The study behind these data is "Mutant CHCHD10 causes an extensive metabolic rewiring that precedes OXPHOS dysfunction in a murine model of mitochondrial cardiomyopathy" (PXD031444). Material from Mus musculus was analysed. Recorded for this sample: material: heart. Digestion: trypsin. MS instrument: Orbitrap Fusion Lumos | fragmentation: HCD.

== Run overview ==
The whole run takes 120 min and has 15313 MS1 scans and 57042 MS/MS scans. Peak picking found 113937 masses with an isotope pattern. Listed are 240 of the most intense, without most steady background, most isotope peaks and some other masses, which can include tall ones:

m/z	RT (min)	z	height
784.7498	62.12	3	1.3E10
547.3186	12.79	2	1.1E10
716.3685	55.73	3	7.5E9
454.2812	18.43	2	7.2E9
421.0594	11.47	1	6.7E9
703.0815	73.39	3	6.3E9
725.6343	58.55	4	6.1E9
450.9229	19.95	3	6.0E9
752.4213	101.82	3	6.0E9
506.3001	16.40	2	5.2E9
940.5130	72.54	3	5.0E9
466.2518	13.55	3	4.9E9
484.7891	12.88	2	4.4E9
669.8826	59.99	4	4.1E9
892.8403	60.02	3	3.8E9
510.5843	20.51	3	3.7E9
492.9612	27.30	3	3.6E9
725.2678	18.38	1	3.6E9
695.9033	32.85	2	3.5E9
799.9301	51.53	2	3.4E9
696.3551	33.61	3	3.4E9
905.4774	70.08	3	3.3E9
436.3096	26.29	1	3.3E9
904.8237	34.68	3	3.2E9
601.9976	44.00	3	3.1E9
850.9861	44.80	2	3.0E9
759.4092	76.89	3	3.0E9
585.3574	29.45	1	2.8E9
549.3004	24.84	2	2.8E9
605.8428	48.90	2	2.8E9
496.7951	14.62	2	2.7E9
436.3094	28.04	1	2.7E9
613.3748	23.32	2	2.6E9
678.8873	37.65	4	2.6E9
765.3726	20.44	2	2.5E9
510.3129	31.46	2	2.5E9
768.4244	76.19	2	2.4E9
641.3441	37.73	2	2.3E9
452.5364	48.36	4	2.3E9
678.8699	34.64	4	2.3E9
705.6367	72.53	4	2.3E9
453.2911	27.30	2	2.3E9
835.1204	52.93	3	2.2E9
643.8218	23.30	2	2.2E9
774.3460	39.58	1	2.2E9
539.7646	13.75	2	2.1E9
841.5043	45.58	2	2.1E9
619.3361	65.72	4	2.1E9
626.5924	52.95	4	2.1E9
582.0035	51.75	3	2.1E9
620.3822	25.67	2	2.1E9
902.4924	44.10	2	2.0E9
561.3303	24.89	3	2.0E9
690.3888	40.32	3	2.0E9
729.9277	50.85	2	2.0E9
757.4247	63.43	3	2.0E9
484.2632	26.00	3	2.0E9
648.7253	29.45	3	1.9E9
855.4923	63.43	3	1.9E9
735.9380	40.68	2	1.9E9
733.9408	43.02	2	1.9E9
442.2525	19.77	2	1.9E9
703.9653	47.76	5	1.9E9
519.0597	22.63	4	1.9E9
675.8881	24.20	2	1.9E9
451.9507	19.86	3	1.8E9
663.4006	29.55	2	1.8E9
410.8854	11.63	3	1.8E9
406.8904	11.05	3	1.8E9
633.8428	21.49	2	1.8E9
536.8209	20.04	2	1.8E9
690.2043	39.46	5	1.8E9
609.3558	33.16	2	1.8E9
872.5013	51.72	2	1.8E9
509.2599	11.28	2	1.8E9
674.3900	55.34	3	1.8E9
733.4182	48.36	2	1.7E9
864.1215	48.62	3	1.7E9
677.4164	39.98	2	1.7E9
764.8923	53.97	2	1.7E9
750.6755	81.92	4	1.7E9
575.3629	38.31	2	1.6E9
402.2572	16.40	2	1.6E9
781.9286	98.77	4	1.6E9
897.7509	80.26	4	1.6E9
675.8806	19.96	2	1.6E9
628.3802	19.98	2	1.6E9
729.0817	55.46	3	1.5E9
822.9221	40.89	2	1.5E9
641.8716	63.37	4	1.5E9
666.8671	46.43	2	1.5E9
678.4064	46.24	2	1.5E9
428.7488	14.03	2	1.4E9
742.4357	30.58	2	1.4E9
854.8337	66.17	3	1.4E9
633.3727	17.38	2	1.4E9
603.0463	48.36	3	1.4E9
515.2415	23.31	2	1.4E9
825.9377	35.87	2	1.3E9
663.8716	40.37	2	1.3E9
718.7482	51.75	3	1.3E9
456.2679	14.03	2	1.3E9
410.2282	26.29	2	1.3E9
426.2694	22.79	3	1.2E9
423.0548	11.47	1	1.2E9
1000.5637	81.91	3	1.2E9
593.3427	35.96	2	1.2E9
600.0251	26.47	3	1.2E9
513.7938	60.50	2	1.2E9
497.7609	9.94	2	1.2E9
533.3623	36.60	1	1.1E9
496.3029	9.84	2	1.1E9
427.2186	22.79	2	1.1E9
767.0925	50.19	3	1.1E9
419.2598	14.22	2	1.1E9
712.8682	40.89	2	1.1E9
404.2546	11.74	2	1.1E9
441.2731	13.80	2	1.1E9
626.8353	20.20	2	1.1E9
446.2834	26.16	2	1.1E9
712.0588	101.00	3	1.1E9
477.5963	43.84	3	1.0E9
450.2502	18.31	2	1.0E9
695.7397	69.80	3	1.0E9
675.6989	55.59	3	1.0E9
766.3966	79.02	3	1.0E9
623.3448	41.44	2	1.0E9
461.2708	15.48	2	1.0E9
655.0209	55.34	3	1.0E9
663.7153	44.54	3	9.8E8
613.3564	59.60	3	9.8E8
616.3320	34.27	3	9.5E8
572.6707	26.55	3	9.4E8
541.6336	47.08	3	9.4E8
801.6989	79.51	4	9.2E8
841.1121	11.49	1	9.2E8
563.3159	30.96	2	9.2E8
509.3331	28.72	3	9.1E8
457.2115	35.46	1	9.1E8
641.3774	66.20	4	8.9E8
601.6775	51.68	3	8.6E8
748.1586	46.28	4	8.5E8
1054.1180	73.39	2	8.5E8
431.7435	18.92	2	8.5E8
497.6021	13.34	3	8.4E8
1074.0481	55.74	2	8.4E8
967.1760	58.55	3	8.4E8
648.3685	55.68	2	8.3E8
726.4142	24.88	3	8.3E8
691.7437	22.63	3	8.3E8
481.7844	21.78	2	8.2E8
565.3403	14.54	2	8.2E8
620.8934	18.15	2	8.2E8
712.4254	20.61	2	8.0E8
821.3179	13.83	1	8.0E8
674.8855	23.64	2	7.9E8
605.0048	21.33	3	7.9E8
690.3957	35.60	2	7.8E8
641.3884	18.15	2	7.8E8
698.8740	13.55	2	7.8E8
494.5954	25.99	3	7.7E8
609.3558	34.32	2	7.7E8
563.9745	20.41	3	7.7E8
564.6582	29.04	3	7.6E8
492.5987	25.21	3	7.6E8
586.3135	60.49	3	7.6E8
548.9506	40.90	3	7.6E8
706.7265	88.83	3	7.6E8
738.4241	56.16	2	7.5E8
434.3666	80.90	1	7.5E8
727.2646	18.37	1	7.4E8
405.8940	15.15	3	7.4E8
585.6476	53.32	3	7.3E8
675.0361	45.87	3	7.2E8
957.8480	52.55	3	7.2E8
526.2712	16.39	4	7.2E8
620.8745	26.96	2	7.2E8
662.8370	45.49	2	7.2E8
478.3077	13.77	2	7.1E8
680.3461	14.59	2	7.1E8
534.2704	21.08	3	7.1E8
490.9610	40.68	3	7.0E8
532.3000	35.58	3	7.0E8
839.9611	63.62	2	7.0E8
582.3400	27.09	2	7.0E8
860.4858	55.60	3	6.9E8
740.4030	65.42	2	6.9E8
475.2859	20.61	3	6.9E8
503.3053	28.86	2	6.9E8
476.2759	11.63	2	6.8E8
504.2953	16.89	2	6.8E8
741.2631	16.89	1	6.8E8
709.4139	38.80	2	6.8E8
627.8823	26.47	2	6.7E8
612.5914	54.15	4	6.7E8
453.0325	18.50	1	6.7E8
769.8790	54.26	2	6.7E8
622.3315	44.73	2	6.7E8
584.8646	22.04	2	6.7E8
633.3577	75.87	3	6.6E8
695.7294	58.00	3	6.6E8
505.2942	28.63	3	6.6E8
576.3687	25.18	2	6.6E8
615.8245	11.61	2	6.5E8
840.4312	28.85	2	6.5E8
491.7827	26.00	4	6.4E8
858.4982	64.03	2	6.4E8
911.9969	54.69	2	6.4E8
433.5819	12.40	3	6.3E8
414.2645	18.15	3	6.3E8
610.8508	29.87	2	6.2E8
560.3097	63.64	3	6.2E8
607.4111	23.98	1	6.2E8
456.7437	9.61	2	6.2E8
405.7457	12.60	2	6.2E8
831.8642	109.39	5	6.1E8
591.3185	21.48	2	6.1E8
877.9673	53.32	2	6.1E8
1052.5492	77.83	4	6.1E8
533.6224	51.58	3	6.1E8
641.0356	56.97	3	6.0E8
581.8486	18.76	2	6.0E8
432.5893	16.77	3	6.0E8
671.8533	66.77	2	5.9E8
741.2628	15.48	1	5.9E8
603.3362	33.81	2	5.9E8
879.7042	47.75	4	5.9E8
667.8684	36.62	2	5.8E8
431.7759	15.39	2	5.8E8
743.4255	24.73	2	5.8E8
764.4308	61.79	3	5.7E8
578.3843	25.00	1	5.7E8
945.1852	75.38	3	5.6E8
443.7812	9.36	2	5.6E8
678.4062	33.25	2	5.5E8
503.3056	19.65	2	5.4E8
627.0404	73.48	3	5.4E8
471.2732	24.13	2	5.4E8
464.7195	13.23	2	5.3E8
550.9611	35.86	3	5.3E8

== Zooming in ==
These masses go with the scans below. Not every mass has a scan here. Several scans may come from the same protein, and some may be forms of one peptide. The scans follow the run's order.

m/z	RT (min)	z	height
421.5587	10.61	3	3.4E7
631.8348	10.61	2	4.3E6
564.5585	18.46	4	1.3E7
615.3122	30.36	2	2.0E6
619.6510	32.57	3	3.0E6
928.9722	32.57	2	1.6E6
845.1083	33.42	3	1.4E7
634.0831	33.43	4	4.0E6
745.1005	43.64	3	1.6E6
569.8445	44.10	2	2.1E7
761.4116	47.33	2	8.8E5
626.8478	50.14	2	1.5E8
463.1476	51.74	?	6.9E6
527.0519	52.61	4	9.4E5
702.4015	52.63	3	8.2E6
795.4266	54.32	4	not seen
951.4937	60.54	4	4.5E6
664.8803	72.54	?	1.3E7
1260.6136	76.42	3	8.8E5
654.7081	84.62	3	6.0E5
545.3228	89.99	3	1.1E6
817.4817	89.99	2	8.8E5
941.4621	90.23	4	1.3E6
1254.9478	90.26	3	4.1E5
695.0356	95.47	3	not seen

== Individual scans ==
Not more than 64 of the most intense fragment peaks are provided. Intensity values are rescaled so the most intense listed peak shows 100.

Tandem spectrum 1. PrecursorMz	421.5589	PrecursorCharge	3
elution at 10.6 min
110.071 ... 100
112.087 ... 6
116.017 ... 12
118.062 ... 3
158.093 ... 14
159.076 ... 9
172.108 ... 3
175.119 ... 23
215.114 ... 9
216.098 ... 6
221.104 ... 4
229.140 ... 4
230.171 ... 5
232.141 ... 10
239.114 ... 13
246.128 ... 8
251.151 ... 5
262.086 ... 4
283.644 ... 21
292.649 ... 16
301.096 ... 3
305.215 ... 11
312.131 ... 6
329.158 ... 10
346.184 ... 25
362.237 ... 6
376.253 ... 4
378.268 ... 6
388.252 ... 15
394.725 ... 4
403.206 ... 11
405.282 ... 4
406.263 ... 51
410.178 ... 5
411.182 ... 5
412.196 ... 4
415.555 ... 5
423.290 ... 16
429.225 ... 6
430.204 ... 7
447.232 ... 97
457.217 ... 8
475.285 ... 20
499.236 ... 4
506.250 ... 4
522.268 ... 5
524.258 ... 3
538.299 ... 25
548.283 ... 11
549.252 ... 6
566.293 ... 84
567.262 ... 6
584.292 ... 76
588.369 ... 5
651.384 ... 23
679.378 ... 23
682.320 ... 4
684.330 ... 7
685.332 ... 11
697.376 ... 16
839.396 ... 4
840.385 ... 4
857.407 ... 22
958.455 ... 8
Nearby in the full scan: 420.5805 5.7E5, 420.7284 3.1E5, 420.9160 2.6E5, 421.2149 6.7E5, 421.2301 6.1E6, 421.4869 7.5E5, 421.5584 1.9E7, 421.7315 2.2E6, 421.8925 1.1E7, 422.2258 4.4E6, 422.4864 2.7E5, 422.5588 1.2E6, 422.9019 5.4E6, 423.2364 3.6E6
Sequence: [TMTpro]-TC[Carbamidomethyl]IHTNGR (confidence 99%)
Fragment matches: 110.071 is imm(H); 447.232 is y_4; 566.293 is b_2; 584.292 is y_5; 406.263 is b_1; 346.184 is y_3; 538.299 is a_2; 679.378 is b_3; 651.384 is a_3; 175.119 is y_1; 857.407 is y_7; 283.644 is y_5-18^2; 697.376 is y_6; 292.649 is y_5^2; 158.093 is y_1-17; 239.114 is int(HT); 305.215 is tag ion; 548.283 is b_2-18; 232.141 is y_2; 329.158 is y_3-17; 215.114 is y_2-17; 430.204 is y_4-17; 216.098 is int(TN); 112.087 is imm(R-17); 429.225 is y_4-18; 378.268 is a_1; 567.262 is y_5-17; 415.555 is precursor-18^3; 411.182 is int(C[Carbamidomethyl]IH); 251.151 is int(IH); 410.178 is int(HTNG); 839.396 is y_7-18; 221.104 is int(HT-18); 840.385 is y_7-17

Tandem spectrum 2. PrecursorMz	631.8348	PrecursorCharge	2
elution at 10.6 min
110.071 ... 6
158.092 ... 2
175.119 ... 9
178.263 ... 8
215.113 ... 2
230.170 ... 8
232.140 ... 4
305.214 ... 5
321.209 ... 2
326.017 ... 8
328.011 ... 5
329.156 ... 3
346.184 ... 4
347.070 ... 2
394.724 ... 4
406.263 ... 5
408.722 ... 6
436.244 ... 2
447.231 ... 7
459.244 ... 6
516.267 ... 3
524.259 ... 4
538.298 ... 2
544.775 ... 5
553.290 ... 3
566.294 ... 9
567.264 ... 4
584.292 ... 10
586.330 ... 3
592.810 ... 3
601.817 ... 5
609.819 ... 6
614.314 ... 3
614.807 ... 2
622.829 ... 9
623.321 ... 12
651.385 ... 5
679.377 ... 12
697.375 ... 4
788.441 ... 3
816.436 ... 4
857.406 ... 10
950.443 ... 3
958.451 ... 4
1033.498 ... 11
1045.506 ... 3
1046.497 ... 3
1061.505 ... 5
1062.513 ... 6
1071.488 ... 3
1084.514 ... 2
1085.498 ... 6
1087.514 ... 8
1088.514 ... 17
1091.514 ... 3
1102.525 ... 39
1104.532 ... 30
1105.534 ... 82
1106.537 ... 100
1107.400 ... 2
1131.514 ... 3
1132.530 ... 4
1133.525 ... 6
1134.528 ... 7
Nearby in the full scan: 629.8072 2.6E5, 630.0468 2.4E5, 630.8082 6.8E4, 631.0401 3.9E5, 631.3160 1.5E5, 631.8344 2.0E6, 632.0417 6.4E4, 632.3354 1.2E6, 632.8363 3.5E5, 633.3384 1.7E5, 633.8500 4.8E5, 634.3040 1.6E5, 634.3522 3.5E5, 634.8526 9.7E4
Same neutral mass as scan 1, in a different charge state and at about the same time. The peaks in common include that scan's b_3, y_1, y_2, y_3, y_4, y_5, y_6 and y_7.
Sequence: [TMTpro]-TC[Carbamidomethyl]IHTNGR (confidence 99%)
Fragment matches: 623.321 is precursor-17^2; 679.377 is b_3; 857.406 is y_7; 584.292 is y_5; 566.294 is b_2; 622.829 is precursor-18^2; 175.119 is y_1; 447.231 is y_4; 110.071 is imm(H); 408.722 is b_4^2; 459.244 is b_5^2; 651.385 is a_3; 305.214 is tag ion; 406.263 is b_1; 544.775 is b_7^2; 816.436 is b_4; 232.140 is y_2; 567.264 is y_5-17; 697.375 is y_6; 346.184 is y_3; 329.156 is y_3-17; 516.267 is b_6^2; 788.441 is a_4; 538.298 is a_2; 158.092 is y_1-17; 215.113 is y_2-17

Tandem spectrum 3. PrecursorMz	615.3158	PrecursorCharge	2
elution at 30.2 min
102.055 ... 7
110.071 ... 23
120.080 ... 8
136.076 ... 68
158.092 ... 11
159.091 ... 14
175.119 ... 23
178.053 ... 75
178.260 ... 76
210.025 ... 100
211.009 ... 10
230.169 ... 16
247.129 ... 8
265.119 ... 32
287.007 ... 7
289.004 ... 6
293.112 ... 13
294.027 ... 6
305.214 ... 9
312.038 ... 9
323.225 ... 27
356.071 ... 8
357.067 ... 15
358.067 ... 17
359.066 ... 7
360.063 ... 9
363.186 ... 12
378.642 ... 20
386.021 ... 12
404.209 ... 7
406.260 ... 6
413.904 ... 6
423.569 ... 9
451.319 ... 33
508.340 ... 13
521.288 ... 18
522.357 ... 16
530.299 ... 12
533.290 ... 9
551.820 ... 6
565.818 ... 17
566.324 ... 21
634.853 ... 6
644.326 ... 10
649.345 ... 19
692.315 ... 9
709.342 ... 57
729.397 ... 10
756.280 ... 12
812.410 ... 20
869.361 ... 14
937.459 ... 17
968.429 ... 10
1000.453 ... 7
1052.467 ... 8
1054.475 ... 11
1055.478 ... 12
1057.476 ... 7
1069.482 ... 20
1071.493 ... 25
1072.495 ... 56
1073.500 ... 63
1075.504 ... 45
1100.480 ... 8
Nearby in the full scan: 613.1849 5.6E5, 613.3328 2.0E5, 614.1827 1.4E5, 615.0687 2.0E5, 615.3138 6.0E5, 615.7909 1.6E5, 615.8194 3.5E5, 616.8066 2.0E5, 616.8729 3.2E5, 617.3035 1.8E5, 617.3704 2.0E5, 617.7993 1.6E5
Sequence: [TMTpro]-TDQYWGR (confidence 90%)
Fragment matches: 136.076 is imm(Y); 709.342 is y_5; 175.119 is y_1; 812.410 is b_4; 649.345 is b_3; 521.288 is b_2; 159.091 is imm(W); 158.092 is y_1-17; 692.315 is y_5-17; 305.214 is tag ion; 406.260 is b_1

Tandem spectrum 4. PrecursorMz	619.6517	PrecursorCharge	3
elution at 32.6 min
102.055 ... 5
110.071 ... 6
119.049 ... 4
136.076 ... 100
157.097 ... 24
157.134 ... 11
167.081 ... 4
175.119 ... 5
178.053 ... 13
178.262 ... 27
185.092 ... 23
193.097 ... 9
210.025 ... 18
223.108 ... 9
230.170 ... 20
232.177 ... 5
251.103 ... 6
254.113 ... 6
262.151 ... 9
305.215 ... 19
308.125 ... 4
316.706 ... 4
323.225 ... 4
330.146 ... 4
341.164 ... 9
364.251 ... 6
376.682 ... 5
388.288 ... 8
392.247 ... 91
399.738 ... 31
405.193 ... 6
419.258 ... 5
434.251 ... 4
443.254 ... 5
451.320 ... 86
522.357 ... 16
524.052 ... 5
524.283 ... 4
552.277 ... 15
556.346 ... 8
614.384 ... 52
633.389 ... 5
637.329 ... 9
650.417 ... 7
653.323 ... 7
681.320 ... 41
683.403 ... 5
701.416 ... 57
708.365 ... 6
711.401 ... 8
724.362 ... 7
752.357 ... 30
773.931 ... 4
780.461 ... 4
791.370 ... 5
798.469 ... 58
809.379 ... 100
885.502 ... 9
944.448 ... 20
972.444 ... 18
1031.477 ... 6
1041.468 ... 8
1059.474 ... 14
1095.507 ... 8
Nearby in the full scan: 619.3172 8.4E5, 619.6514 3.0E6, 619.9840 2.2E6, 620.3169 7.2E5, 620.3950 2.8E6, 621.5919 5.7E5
Sequence: [TMTpro]-SC[Carbamidomethyl]EAGYSPSYK[TMTpro] (confidence 99%)
Fragment matches: 809.379 is b_5; 136.076 is imm(Y); 392.247 is b_1; 451.320 is y_1; 798.469 is y_4; 701.416 is y_3; 614.384 is y_2; 681.320 is b_3; 399.738 is y_4^2; 752.357 is b_4; 157.097 is int(SP-28); 185.092 is int(SP); 944.448 is a_6; 305.215 is tag ion; 972.444 is b_6; 552.277 is b_2; 1059.474 is b_7; 885.502 is y_5; 223.108 is int(YS-28); 1041.468 is b_7-18; 724.362 is a_4; 251.103 is int(YS); 364.251 is a_1; 1031.477 is a_7; 683.403 is y_3-18; 443.254 is y_5^2; 102.055 is imm(E); 791.370 is b_5-18; 167.081 is int(SP-18); 780.461 is y_4-18; 524.283 is a_2; 308.125 is int(GYS); 434.251 is y_5-18^2

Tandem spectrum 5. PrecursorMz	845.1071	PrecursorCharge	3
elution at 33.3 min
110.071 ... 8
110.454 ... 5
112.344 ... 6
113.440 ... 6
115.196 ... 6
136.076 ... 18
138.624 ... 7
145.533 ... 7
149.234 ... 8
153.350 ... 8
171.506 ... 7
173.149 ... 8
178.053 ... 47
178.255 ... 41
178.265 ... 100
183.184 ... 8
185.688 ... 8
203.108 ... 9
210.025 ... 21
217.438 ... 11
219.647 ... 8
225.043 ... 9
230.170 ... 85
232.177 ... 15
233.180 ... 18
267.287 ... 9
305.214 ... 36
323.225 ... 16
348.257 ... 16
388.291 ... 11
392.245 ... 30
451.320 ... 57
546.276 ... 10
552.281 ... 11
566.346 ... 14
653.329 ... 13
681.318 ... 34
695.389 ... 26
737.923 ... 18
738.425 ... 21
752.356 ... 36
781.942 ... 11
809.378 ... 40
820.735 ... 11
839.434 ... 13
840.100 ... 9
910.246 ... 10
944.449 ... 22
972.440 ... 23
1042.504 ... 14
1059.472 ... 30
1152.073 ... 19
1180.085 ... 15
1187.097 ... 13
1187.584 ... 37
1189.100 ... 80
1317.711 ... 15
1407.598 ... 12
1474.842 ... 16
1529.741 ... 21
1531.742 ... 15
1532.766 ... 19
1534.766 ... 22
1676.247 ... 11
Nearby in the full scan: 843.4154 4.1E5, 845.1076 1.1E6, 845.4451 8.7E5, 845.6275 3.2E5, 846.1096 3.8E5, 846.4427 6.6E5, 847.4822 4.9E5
Compared with scan 4, this peptide measures about 676.37 Da heavier. Recurring here: scan 4's b_1, b_2, b_3, b_4, b_5, b_6, b_7 and y_1. Moved by the same mass, divided by the ion's charge: that scan's y_4 to 1474.842 (y_7 here), y_4^2 to 737.923 (y_7^2 here).
Sequence: [TMTpro]-SC[Carbamidomethyl]EAGYSPSYK[TMTpro]EDK[TMTpro] (confidence 99%)
Fragment matches: 451.320 is y_1; 809.378 is b_5; 752.356 is b_4; 305.214 is tag ion; 681.318 is b_3; 1059.472 is b_7; 392.245 is b_1; 695.389 is y_3; 972.440 is b_6; 944.449 is a_6; 738.425 is y_7^2 13C; 737.923 is y_7^2; 136.076 is imm(Y); 1474.842 is y_7; 566.346 is y_2; 839.434 is precursor-17^3; 653.329 is a_3; 552.281 is b_2

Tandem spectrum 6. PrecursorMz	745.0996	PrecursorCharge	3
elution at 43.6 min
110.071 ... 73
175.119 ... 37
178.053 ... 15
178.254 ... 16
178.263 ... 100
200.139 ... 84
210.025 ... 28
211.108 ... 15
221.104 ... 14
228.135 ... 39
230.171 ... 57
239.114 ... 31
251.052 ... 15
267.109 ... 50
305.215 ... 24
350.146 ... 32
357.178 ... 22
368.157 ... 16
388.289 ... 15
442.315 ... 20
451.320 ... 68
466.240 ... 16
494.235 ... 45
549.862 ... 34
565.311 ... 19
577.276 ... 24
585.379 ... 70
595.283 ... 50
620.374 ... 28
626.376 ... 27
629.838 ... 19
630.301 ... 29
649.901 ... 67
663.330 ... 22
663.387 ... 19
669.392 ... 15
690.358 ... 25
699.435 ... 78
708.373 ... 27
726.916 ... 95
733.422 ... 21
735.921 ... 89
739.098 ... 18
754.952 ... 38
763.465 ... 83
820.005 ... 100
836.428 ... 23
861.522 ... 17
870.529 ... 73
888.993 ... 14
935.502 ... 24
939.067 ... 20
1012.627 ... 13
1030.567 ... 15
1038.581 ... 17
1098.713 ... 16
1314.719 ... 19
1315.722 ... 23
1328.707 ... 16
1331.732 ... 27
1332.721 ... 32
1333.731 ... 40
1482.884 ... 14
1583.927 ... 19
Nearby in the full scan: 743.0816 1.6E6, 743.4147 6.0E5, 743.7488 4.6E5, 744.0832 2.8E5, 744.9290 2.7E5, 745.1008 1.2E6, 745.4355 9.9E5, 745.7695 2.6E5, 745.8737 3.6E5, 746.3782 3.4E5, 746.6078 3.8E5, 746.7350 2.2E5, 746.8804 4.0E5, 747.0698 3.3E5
Sequence: NIEHTLQVEASQK[TMTpro]K[TMTpro] (confidence 99%)
Fragment matches: 820.005 is y_9^2; 200.139 is a_2; 763.465 is y_8^2; 699.435 is y_7^2; 110.071 is imm(H); 870.529 is y_10^2; 585.379 is y_5^2; 451.320 is y_1; 649.901 is y_6^2; 595.283 is b_5; 267.109 is int(EH); 494.235 is b_4; 228.135 is b_2; 754.952 is y_8-17^2; 549.862 is y_4^2; 350.146 is int(EHT-18); 239.114 is int(HT); 626.376 is y_11^3; 708.373 is b_6; 690.358 is b_6-18; 305.215 is tag ion; 577.276 is b_5-18; 935.502 is b_8; 836.428 is b_7; 357.178 is b_3; 442.315 is y_2^2; 939.067 is y_11^2; 739.098 is precursor-18^3; 861.522 is y_10-18^2; 1098.713 is y_4; 368.157 is int(EHT); 466.240 is a_4; 211.108 is b_2-17; 669.392 is y_12^3; 221.104 is int(HT-18)

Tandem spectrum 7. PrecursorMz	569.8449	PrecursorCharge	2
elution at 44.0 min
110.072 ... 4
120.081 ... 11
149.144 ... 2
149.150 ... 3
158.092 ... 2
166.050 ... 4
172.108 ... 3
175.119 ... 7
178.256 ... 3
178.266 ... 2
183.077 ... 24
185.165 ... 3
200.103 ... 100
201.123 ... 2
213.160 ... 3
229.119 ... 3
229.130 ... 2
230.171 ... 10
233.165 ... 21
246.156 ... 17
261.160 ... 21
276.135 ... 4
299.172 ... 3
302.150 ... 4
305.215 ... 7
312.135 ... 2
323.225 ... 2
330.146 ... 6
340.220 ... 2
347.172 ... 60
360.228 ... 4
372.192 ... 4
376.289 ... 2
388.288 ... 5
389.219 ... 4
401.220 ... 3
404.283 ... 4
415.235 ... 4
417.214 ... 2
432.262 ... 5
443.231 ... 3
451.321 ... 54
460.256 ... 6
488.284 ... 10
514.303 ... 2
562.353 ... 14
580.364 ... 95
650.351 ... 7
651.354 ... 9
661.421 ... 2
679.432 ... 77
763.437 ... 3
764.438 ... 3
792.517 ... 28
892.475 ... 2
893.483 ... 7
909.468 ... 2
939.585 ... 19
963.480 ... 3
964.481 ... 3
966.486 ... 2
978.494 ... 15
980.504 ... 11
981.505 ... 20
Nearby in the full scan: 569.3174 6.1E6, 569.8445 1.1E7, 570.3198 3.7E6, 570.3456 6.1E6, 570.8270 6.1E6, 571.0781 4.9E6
Sequence: AQFLVEK[TMTpro] (confidence 98%)
Fragment matches: 200.103 is b_2; 580.364 is y_2; 679.432 is y_3; 347.172 is b_3; 451.321 is y_1; 792.517 is y_4; 183.077 is b_2-17; 233.165 is int(FL-28); 261.160 is int(FL); 939.585 is y_5; 562.353 is y_2-18; 120.081 is imm(F); 488.284 is int(QFLV); 305.215 is tag ion; 330.146 is b_3-17; 460.256 is b_4; 432.262 is a_4; 276.135 is int(QF); 389.219 is int(QFL); 360.228 is int(FLV); 185.165 is int(LV-28); 172.108 is a_2; 229.119 is int(VE); 443.231 is b_4-17; 213.160 is int(LV); 661.421 is y_3-18; 201.123 is int(VE-28)

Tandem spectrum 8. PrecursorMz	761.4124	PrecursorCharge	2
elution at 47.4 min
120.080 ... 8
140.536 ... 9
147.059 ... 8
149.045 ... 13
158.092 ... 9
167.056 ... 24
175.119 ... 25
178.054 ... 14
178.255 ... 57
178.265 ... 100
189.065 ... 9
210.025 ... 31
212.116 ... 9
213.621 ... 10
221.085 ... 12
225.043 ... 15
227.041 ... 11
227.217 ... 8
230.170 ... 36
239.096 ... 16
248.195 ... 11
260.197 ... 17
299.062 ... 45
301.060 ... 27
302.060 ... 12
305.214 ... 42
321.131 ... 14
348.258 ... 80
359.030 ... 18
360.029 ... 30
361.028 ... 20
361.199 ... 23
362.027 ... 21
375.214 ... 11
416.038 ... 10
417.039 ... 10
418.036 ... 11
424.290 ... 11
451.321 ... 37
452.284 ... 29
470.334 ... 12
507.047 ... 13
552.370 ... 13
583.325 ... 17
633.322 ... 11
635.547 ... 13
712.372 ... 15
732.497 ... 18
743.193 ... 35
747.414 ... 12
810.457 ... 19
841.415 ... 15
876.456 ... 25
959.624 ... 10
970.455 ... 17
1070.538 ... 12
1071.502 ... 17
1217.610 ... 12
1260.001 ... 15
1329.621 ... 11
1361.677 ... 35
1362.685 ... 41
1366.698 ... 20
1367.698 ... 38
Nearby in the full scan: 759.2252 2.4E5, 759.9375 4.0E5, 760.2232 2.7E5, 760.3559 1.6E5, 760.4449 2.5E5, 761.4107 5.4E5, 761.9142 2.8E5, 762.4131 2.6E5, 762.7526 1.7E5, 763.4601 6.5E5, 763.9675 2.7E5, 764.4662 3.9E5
Sequence: [TMTpro]-FMEEETK[TMTpro] (confidence 99%)
Fragment matches: 305.214 is tag ion; 451.321 is y_1; 452.284 is b_1; 810.457 is y_4; 583.325 is b_2; 970.455 is b_5; 1071.502 is b_6; 712.372 is b_3; 841.415 is b_4; 552.370 is y_2; 1070.538 is y_6; 424.290 is a_1; 120.080 is imm(F)

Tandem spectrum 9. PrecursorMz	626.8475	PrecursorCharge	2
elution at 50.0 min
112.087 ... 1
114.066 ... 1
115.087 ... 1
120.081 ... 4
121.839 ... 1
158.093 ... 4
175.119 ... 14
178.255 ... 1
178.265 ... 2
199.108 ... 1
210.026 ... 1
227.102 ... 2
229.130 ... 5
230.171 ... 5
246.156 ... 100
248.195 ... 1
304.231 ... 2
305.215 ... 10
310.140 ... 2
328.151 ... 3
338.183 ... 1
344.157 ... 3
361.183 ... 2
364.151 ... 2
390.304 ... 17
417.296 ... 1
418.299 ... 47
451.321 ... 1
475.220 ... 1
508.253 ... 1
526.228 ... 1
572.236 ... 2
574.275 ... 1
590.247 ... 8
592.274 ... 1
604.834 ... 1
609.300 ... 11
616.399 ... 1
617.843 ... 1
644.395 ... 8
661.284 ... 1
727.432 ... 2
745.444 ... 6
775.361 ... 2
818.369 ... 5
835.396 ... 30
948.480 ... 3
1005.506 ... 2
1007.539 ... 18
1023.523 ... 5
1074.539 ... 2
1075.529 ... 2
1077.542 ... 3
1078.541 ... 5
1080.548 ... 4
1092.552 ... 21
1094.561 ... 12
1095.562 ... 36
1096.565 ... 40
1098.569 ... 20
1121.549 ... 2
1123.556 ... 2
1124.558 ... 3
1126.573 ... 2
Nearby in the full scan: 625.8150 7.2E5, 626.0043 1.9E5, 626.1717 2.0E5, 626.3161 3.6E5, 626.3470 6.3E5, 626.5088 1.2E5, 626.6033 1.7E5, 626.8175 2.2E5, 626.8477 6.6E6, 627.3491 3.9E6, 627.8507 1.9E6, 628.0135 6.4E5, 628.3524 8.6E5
Sequence: [TMTpro]-LPETFDAR (confidence 99%)
Fragment matches: 246.156 is y_2; 418.299 is b_1; 835.396 is y_7; 1007.539 is b_6; 390.304 is a_1; 175.119 is y_1; 609.300 is y_5; 305.215 is tag ion; 644.395 is b_3; 590.247 is int(PETFD); 745.444 is b_4; 229.130 is y_2-17; 818.369 is y_7-17; 120.081 is imm(F); 158.093 is y_1-17; 328.151 is int(PET); 344.157 is y_3-17; 227.102 is int(PE); 361.183 is y_3; 727.432 is b_4-18; 364.151 is int(TFD); 310.140 is int(PET-18); 112.087 is imm(R-17); 475.220 is int(PETF); 592.274 is y_5-17; 508.253 is y_4; 616.399 is a_3; 617.843 is precursor-18^2; 199.108 is int(PE-28); 661.284 is int(PETFDA)

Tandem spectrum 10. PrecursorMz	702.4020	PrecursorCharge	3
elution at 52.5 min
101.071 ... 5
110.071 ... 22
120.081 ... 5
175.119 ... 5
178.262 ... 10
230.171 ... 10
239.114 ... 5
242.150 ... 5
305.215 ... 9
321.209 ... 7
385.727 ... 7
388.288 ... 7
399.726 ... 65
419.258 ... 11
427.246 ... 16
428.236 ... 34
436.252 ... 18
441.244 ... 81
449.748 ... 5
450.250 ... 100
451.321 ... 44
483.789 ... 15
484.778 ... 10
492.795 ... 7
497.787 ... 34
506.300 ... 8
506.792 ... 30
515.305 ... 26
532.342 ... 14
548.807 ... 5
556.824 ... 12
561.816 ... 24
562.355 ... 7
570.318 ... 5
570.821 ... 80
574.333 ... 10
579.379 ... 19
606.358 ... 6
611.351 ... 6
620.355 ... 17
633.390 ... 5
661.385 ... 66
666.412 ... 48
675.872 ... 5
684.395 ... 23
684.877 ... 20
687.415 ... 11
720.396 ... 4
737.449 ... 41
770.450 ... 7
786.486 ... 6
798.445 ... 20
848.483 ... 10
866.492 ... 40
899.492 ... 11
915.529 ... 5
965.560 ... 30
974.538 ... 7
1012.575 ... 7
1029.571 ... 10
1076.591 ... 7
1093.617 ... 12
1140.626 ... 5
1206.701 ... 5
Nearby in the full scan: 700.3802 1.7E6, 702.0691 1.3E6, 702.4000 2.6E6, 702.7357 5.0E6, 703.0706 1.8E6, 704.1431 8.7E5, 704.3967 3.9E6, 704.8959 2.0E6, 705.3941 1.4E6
Sequence: [TMTpro]-NIEHTLQVEASQK[TMTpro] (confidence 99%)
Fragment matches: 450.250 is b_5^2; 441.244 is b_5-18^2; 570.821 is b_7^2; 661.385 is b_3; 399.726 is b_4^2; 666.412 is y_3; 451.321 is y_1; 737.449 is y_4; 866.492 is y_5; 497.787 is b_6-18^2; 506.792 is b_6^2; 965.560 is y_6; 561.816 is b_7-18^2; 110.071 is imm(H); 684.877 is b_9^2; 798.445 is b_4; 579.379 is y_2; 620.355 is b_8^2; 532.342 is b_2; 1093.617 is y_7; 419.258 is b_1; 899.492 is b_5; 848.483 is y_5-18; 305.215 is tag ion; 1076.591 is y_7-17; 562.355 is y_2-17; 1012.575 is b_6; 770.450 is a_4; 611.351 is b_8-18^2; 1206.701 is y_8; 675.872 is b_9-18^2; 633.390 is a_3; 1140.626 is b_7; 101.071 is imm(Q); 242.150 is int(LQ); 239.114 is int(HT); 720.396 is b_10^2

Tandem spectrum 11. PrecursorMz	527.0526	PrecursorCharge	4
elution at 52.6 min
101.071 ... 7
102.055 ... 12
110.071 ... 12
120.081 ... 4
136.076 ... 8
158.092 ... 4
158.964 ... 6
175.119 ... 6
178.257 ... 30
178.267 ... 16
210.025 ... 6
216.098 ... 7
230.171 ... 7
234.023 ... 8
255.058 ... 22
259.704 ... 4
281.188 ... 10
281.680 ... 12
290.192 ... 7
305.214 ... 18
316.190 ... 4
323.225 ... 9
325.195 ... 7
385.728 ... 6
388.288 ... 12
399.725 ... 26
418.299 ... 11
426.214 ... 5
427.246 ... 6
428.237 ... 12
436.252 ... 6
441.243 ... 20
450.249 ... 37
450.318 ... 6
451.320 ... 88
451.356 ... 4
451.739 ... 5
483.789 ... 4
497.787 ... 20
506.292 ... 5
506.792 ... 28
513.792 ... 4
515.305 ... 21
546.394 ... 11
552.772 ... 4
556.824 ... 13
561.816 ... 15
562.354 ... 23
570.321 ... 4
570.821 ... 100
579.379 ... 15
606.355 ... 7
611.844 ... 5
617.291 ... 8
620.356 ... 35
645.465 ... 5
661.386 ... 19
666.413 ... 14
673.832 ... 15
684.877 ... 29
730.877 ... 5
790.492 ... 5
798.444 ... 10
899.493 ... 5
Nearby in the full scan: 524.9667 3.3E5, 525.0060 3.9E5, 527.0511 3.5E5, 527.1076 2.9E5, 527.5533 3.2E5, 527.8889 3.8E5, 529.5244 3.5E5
Same neutral mass as scan 10, at another charge and at about the same time. Shared peaks include scan 10's b_5^2, b_6^2, b_7^2, b_8^2, b_9^2, y_1, y_2 and y_3.
Sequence: [TMTpro]-NIEHTLQVEASQK[TMTpro] (confidence 99%)
Fragment matches: 570.821 is b_7^2; 451.320 is y_1; 450.249 is b_5^2; 620.356 is b_8^2; 684.877 is b_9^2; 506.792 is b_6^2; 399.725 is b_4^2; 562.354 is y_2-17; 497.787 is b_6-18^2; 441.243 is b_5-18^2; 661.386 is b_3; 305.214 is tag ion; 579.379 is y_2; 561.816 is b_7-18^2; 666.413 is y_3; 102.055 is imm(E); 281.680 is y_2-17^2; 110.071 is imm(H); 798.444 is b_4; 216.098 is int(SQ); 325.195 is y_3-17^2; 290.192 is y_2^2; 101.071 is imm(Q); 899.493 is b_5; 611.844 is b_8-17^2

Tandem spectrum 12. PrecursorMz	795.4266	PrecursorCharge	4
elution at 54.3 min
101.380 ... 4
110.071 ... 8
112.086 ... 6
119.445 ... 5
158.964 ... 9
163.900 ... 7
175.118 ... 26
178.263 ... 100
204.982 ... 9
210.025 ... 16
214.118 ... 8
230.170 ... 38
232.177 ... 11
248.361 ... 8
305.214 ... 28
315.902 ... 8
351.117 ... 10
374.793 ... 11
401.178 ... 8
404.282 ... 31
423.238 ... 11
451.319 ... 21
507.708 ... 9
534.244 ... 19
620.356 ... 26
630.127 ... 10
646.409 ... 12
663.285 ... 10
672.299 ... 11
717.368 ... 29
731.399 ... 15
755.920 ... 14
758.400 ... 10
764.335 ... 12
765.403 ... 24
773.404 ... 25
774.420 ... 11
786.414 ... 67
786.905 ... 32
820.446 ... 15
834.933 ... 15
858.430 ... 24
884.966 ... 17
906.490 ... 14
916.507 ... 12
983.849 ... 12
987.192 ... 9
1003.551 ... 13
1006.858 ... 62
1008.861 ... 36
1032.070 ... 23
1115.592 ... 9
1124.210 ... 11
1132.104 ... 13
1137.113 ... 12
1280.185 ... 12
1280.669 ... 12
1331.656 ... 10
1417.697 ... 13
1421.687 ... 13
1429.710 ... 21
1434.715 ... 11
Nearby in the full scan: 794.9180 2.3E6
Sequence: [TMTpro]-VLEMEGK[TMTpro]DEEITK[TMTpro]TEAQC[Carbamidomethyl]R (confidence 99%)
Fragment matches: 404.282 is b_1; 305.214 is tag ion; 175.118 is y_1; 534.244 is y_4; 884.966 is b_10^2; 834.933 is y_11^2; 820.446 is b_9^2; 755.920 is b_8^2; 906.490 is b_5; 764.335 is y_6; 1137.113 is y_14^2; 1280.669 is y_8-17; 646.409 is b_3; 1331.656 is y_17^2; 758.400 is y_14^3; 663.285 is y_5; 112.086 is imm(R-17)

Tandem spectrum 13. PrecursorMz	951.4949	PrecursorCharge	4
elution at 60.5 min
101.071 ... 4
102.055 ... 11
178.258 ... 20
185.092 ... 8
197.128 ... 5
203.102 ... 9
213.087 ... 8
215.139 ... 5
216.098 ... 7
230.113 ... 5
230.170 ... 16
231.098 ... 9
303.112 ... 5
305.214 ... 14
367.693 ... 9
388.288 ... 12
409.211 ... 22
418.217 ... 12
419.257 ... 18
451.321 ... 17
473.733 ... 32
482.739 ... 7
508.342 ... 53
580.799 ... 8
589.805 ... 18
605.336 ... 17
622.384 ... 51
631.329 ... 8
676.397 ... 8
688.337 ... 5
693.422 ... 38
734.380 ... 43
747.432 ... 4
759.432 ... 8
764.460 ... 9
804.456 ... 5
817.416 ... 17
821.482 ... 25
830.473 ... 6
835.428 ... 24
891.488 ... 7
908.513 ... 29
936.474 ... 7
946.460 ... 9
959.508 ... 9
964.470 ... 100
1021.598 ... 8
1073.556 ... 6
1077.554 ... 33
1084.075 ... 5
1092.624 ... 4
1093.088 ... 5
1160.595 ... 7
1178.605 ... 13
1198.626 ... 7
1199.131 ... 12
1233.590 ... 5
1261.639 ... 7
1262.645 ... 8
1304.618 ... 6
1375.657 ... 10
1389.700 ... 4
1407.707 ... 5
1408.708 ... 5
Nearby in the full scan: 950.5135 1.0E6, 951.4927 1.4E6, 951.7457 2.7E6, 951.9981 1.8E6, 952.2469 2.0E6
Sequence: [TMTpro]-NWETEITTQPDGGK[TMTpro]AENC[Carbamidomethyl]AALSGAANGK[TMTpro] (confidence 99%)
Fragment matches: 964.470 is b_5; 508.342 is y_2; 622.384 is y_3; 734.380 is b_3; 693.422 is y_4; 1077.554 is b_6; 908.513 is y_7; 821.482 is y_6; 835.428 is b_4; 419.257 is b_1; 451.321 is y_1; 817.416 is b_4-18; 605.336 is b_2; 305.214 is tag ion; 1178.605 is b_7; 1199.131 is y_19^2 13C; 102.055 is imm(E); 764.460 is y_5; 231.098 is int(ET); 203.102 is int(TT); 946.460 is b_5-18; 213.087 is int(PD); 185.092 is int(PD-28); 1262.645 is b_8-18 13C; 759.432 is int(PDGGK[TMTpro]); 676.397 is y_4-17; 1021.598 is y_8; 1198.626 is y_19^2; 936.474 is a_5; 216.098 is int(SGA); 891.488 is y_7-17; 1160.595 is b_7-18; 1261.639 is b_8-18; 830.473 is int(PDGGK[TMTpro]A); 215.139 is int(IT); 230.113 is int(TQ); 804.456 is y_6-17; 1084.075 is y_17-17^2; 1408.708 is b_9 13C; 1407.707 is b_9; 303.112 is int(C[Carbamidomethyl]AA); 197.128 is int(IT-18); 1389.700 is b_9-18; 1092.624 is y_9; 747.432 is y_5-17; 101.071 is imm(Q)

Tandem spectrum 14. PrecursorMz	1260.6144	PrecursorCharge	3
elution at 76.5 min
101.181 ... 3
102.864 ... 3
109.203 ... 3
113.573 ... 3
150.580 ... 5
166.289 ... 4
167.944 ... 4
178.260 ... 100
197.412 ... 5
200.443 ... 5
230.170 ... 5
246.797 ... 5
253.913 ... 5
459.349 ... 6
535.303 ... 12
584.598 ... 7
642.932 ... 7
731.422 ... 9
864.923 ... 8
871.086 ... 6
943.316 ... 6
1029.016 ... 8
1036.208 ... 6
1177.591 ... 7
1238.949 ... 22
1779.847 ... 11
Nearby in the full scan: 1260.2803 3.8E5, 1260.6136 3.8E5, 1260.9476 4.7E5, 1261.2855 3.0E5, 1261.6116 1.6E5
Sequence: [TMTpro]-TEPVAEEGEDAVTM[Oxidation]LSAPEALTEEEQEELRR selected as M+1 (confidence 55%) / something else (confidence 45%)
Fragment matches: 1238.949 is precursor-64^3; 535.303 is b_2; 1779.847 is b_14; 731.422 is b_4; 864.923 is y_14^2

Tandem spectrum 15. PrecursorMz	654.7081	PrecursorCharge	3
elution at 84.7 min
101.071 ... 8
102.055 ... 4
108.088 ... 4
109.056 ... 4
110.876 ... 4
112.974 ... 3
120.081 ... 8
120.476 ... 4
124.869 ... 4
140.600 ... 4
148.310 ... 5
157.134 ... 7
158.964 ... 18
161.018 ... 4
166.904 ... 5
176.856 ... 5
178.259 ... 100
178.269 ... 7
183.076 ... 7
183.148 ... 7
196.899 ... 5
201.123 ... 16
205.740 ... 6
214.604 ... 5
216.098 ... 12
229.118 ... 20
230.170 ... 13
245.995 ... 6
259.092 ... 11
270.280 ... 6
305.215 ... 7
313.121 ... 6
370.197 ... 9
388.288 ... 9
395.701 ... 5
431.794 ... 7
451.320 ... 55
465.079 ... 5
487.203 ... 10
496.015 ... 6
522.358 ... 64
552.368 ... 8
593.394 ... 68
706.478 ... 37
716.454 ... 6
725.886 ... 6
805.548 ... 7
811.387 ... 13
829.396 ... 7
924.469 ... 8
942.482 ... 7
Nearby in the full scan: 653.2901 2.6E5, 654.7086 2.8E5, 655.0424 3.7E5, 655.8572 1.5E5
Sequence: VEEEIQTLSQVLAAK[TMTpro] (confidence 99%)
Fragment matches: 593.394 is y_3; 522.358 is y_2; 451.320 is y_1; 706.478 is y_4; 229.118 is b_2; 201.123 is a_2; 811.387 is b_7-18; 216.098 is int(SQ); 259.092 is int(EE); 487.203 is b_4; 924.469 is b_8-18; 101.071 is imm(Q); 305.215 is tag ion; 829.396 is b_7; 942.482 is b_8; 805.548 is y_5; 102.055 is imm(E)

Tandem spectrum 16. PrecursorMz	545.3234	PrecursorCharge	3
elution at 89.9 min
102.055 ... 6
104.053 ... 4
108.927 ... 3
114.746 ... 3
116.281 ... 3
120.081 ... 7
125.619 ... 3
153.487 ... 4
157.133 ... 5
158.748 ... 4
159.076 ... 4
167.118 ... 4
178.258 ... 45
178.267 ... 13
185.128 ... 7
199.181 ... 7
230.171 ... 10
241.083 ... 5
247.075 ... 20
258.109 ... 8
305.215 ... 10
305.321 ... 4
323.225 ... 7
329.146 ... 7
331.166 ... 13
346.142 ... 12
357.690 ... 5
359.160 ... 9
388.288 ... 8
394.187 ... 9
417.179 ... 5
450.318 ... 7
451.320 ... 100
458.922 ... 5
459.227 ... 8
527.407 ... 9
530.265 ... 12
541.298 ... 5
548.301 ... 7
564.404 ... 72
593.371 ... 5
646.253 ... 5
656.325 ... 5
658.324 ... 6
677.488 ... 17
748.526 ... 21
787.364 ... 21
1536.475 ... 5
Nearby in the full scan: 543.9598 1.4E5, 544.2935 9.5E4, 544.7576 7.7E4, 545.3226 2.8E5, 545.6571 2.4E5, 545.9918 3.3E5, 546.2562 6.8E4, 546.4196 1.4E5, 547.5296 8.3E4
Sequence: MDVLAQEVALLK[TMTpro] (confidence 99%)
Fragment matches: 451.320 is y_1; 564.404 is y_2; 787.364 is b_7; 748.526 is y_4; 247.075 is b_2; 677.488 is y_3; 530.265 is b_5; 346.142 is b_3; 305.215 is tag ion; 459.227 is b_4; 258.109 is int(QE); 329.146 is int(AQE); 185.128 is int(LA); 658.324 is b_6; 102.055 is imm(E); 157.133 is int(LA-28); 104.053 is imm(M)

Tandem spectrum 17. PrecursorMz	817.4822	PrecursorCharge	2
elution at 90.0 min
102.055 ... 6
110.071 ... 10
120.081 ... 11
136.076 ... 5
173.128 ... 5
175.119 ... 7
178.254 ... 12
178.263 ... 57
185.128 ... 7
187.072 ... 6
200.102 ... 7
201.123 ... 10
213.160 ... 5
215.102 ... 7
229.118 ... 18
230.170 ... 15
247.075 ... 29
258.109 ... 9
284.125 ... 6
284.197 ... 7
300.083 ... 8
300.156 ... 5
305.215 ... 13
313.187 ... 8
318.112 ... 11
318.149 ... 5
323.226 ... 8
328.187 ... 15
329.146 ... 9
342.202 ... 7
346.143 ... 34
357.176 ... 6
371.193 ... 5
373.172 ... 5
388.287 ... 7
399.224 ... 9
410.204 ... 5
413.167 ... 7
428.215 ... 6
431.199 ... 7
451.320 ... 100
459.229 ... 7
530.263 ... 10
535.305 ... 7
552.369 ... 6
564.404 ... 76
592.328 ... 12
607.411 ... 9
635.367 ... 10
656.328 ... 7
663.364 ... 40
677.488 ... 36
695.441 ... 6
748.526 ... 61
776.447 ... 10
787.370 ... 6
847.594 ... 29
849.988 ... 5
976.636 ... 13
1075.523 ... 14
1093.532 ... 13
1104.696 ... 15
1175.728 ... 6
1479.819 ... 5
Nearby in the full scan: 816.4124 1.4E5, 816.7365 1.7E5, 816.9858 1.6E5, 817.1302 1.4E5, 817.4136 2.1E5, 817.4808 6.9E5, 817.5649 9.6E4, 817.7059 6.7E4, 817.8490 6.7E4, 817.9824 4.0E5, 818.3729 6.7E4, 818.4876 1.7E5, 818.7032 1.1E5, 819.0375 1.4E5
The same neutral mass as scan 16, in a different charge state and at about the same time. Shared peaks include that scan's b_3, b_4, b_5, b_7, y_1, y_2, y_3 and y_4.
Sequence: MDVLAQEVALLK[TMTpro] (confidence 99%)
Fragment matches: 451.320 is y_1; 564.404 is y_2; 748.526 is y_4; 677.488 is y_3; 346.143 is b_3; 847.594 is y_5; 247.075 is b_2; 229.118 is int(EV); 1104.696 is y_7; 328.187 is int(DVL); 976.636 is y_6; 305.215 is tag ion; 201.123 is int(EV-28); 530.263 is b_5; 258.109 is int(QE); 329.146 is int(AQE); 399.224 is int(DVLA); 313.187 is int(LAQ); 284.197 is int(VLA); 459.229 is b_4; 215.102 is int(DV); 185.128 is int(LA); 200.102 is int(AQ); 1175.728 is y_8; 428.215 is int(AQEV); 787.370 is b_7; 357.176 is int(QEV); 102.055 is imm(E); 318.149 is a_3; 213.160 is int(VL); 300.156 is int(EVA)

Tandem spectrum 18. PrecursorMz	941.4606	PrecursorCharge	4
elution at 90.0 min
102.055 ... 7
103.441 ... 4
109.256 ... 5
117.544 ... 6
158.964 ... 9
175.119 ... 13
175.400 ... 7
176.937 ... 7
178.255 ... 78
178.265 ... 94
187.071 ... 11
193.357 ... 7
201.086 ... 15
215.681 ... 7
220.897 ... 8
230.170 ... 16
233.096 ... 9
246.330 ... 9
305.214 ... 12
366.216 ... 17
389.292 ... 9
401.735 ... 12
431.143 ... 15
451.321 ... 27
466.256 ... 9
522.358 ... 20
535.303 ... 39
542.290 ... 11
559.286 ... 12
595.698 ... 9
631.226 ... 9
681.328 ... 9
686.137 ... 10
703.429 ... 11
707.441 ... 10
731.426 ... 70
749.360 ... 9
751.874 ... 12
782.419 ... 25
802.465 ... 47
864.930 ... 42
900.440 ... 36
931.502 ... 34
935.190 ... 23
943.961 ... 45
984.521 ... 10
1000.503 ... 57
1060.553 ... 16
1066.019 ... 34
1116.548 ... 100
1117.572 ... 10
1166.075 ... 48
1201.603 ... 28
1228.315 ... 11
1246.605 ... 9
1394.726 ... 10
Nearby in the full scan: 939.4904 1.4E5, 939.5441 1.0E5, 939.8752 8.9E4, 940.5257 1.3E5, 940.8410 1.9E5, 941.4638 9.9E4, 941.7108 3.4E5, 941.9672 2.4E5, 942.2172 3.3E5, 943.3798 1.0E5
Sequence: [TMTpro]-TEPVAEEGEDAVTMLSAPEALTEEEQEELRR (confidence 99%)
Fragment matches: 1116.548 is y_19^2; 731.426 is b_4; 1000.503 is y_17^2; 1166.075 is y_20^2; 802.465 is b_5; 943.961 is y_16^2; 864.930 is y_14^2; 535.303 is b_2; 900.440 is y_15^2; 931.502 is b_6; 1066.019 is y_18^2; 1201.603 is y_21^2; 1060.553 is b_7; 431.143 is int(EGED); 201.086 is int(AE); 175.119 is y_1; 751.874 is y_12^2; 305.214 is tag ion; 703.429 is a_4; 187.071 is int(EG); 1117.572 is b_8; 1246.605 is b_9; 233.096 is int(TM); 102.055 is imm(E)

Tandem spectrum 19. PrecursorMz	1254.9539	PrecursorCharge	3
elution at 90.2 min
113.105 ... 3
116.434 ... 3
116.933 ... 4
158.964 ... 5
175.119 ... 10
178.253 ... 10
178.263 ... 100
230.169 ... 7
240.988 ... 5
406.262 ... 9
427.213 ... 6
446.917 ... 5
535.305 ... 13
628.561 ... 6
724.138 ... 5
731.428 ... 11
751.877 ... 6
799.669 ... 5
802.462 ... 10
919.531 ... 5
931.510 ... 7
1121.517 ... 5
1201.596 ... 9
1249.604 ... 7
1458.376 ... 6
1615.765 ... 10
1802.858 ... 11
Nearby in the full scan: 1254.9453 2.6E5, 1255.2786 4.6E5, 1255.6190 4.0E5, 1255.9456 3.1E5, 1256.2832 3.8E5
Same neutral mass as scan 18, in a different charge state and at about the same time. Shared peaks include scan 18's b_2, b_4, b_5, b_6, y_1, y_12^2 and y_21^2.
Sequence: [TMTpro]-TEPVAEEGEDAVTMLSAPEALTEEEQEELRR (confidence 90%)
Fragment matches: 535.305 is b_2; 731.428 is b_4; 175.119 is y_1; 802.462 is b_5; 406.262 is b_1; 1201.596 is y_21^2; 931.510 is b_6; 751.877 is y_12^2

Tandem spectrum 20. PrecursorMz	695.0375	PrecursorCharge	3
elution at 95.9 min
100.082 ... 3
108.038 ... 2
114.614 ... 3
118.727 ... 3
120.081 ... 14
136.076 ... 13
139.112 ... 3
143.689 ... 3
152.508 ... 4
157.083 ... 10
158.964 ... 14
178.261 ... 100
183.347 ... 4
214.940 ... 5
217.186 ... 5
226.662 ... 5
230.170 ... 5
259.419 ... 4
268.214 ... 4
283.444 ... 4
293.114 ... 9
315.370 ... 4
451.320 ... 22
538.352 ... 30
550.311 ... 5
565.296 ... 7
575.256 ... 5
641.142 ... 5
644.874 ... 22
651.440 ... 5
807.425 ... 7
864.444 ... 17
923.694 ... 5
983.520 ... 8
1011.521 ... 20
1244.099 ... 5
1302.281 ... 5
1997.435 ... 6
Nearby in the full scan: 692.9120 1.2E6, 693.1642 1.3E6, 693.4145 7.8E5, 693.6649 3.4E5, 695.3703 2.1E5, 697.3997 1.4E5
Sequence: [TMTpro]-EMLEGFYEEISK[TMTpro] (confidence 99%)
Fragment matches: 538.352 is y_2; 451.320 is y_1; 1011.521 is b_6; 864.444 is b_5; 120.081 is imm(F); 136.076 is imm(Y); 983.520 is a_6; 565.296 is b_2; 807.425 is b_4; 651.440 is y_3

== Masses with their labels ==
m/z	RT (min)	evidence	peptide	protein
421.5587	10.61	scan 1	[TMTpro]-TC[Carbamidomethyl]IHTNGR	Ctsb
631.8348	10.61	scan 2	[TMTpro]-TC[Carbamidomethyl]IHTNGR	Ctsb
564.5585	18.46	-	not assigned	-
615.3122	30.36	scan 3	[TMTpro]-TDQYWGR	Ctsb
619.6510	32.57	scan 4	[TMTpro]-SC[Carbamidomethyl]EAGYSPSYK[TMTpro]	Ctsb
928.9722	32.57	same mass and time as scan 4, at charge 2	[TMTpro]-SC[Carbamidomethyl]EAGYSPSYK[TMTpro]	Ctsb
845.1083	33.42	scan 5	[TMTpro]-SC[Carbamidomethyl]EAGYSPSYK[TMTpro]EDK[TMTpro]	Ctsb
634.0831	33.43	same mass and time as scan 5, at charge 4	[TMTpro]-SC[Carbamidomethyl]EAGYSPSYK[TMTpro]EDK[TMTpro]	Ctsb
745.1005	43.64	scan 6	NIEHTLQVEASQK[TMTpro]K[TMTpro]	Serhl
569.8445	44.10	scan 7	AQFLVEK[TMTpro]	Phb2
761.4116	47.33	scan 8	[TMTpro]-FMEEETK[TMTpro]	Filip1
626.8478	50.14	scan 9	[TMTpro]-LPETFDAR	Ctsb
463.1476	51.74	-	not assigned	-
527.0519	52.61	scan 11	[TMTpro]-NIEHTLQVEASQK[TMTpro]	Serhl
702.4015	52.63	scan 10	[TMTpro]-NIEHTLQVEASQK[TMTpro]	Serhl
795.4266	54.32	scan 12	[TMTpro]-VLEMEGK[TMTpro]DEEITK[TMTpro]TEAQC[Carbamidomethyl]R	Filip1
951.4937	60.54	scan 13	[TMTpro]-NWETEITTQPDGGK[TMTpro]AENC[Carbamidomethyl]AALSGAANGK[TMTpro]	Clec3b
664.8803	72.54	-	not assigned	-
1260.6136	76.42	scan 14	[TMTpro]-TEPVAEEGEDAVTM[Oxidation]LSAPEALTEEEQEELRR selected as M+1 (uncertain)	Tpd52, if the peptide is right
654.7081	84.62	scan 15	VEEEIQTLSQVLAAK[TMTpro]	Tpd52
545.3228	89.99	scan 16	MDVLAQEVALLK[TMTpro]	Clec3b
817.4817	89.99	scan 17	MDVLAQEVALLK[TMTpro]	Clec3b
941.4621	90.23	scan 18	[TMTpro]-TEPVAEEGEDAVTMLSAPEALTEEEQEELRR	Tpd52
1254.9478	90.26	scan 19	[TMTpro]-TEPVAEEGEDAVTMLSAPEALTEEEQEELRR	Tpd52
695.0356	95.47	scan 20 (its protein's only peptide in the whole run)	[TMTpro]-EMLEGFYEEISK[TMTpro]	Fhod1 (rests on one peptide)

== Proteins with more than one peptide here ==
- Scans 1, 2, 3, 4, 5 and 9: 5 peptides of Cathepsin B (Ctsb, P10605). These scans cover residues 80-87, 121-128, 210-223 and 332-338 of its 339 residues.
- Scans 6, 10 and 11: 2 peptides of Serine hydrolase-like protein (Serhl, Q9EPB5). These scans cover residues 147-160 of its 311 residues.
- Scans 8 and 12: 2 peptides of Filamin-A-interacting protein 1 (Filip1, Q9CS72). These scans cover residues 387-405 and 755-761 of its 1214 residues.
- Scans 13, 16 and 17: 2 peptides of Tetranectin (Clec3b, P43025). These scans cover residues 51-62 and 156-183 of its 202 residues.
- Scans 15, 18 and 19: 2 peptides of Tumor protein D52 (Tpd52, Q62393). These scans cover residues 50-80 and 85-99 of its 224 residues. Scan 14 may belong here too.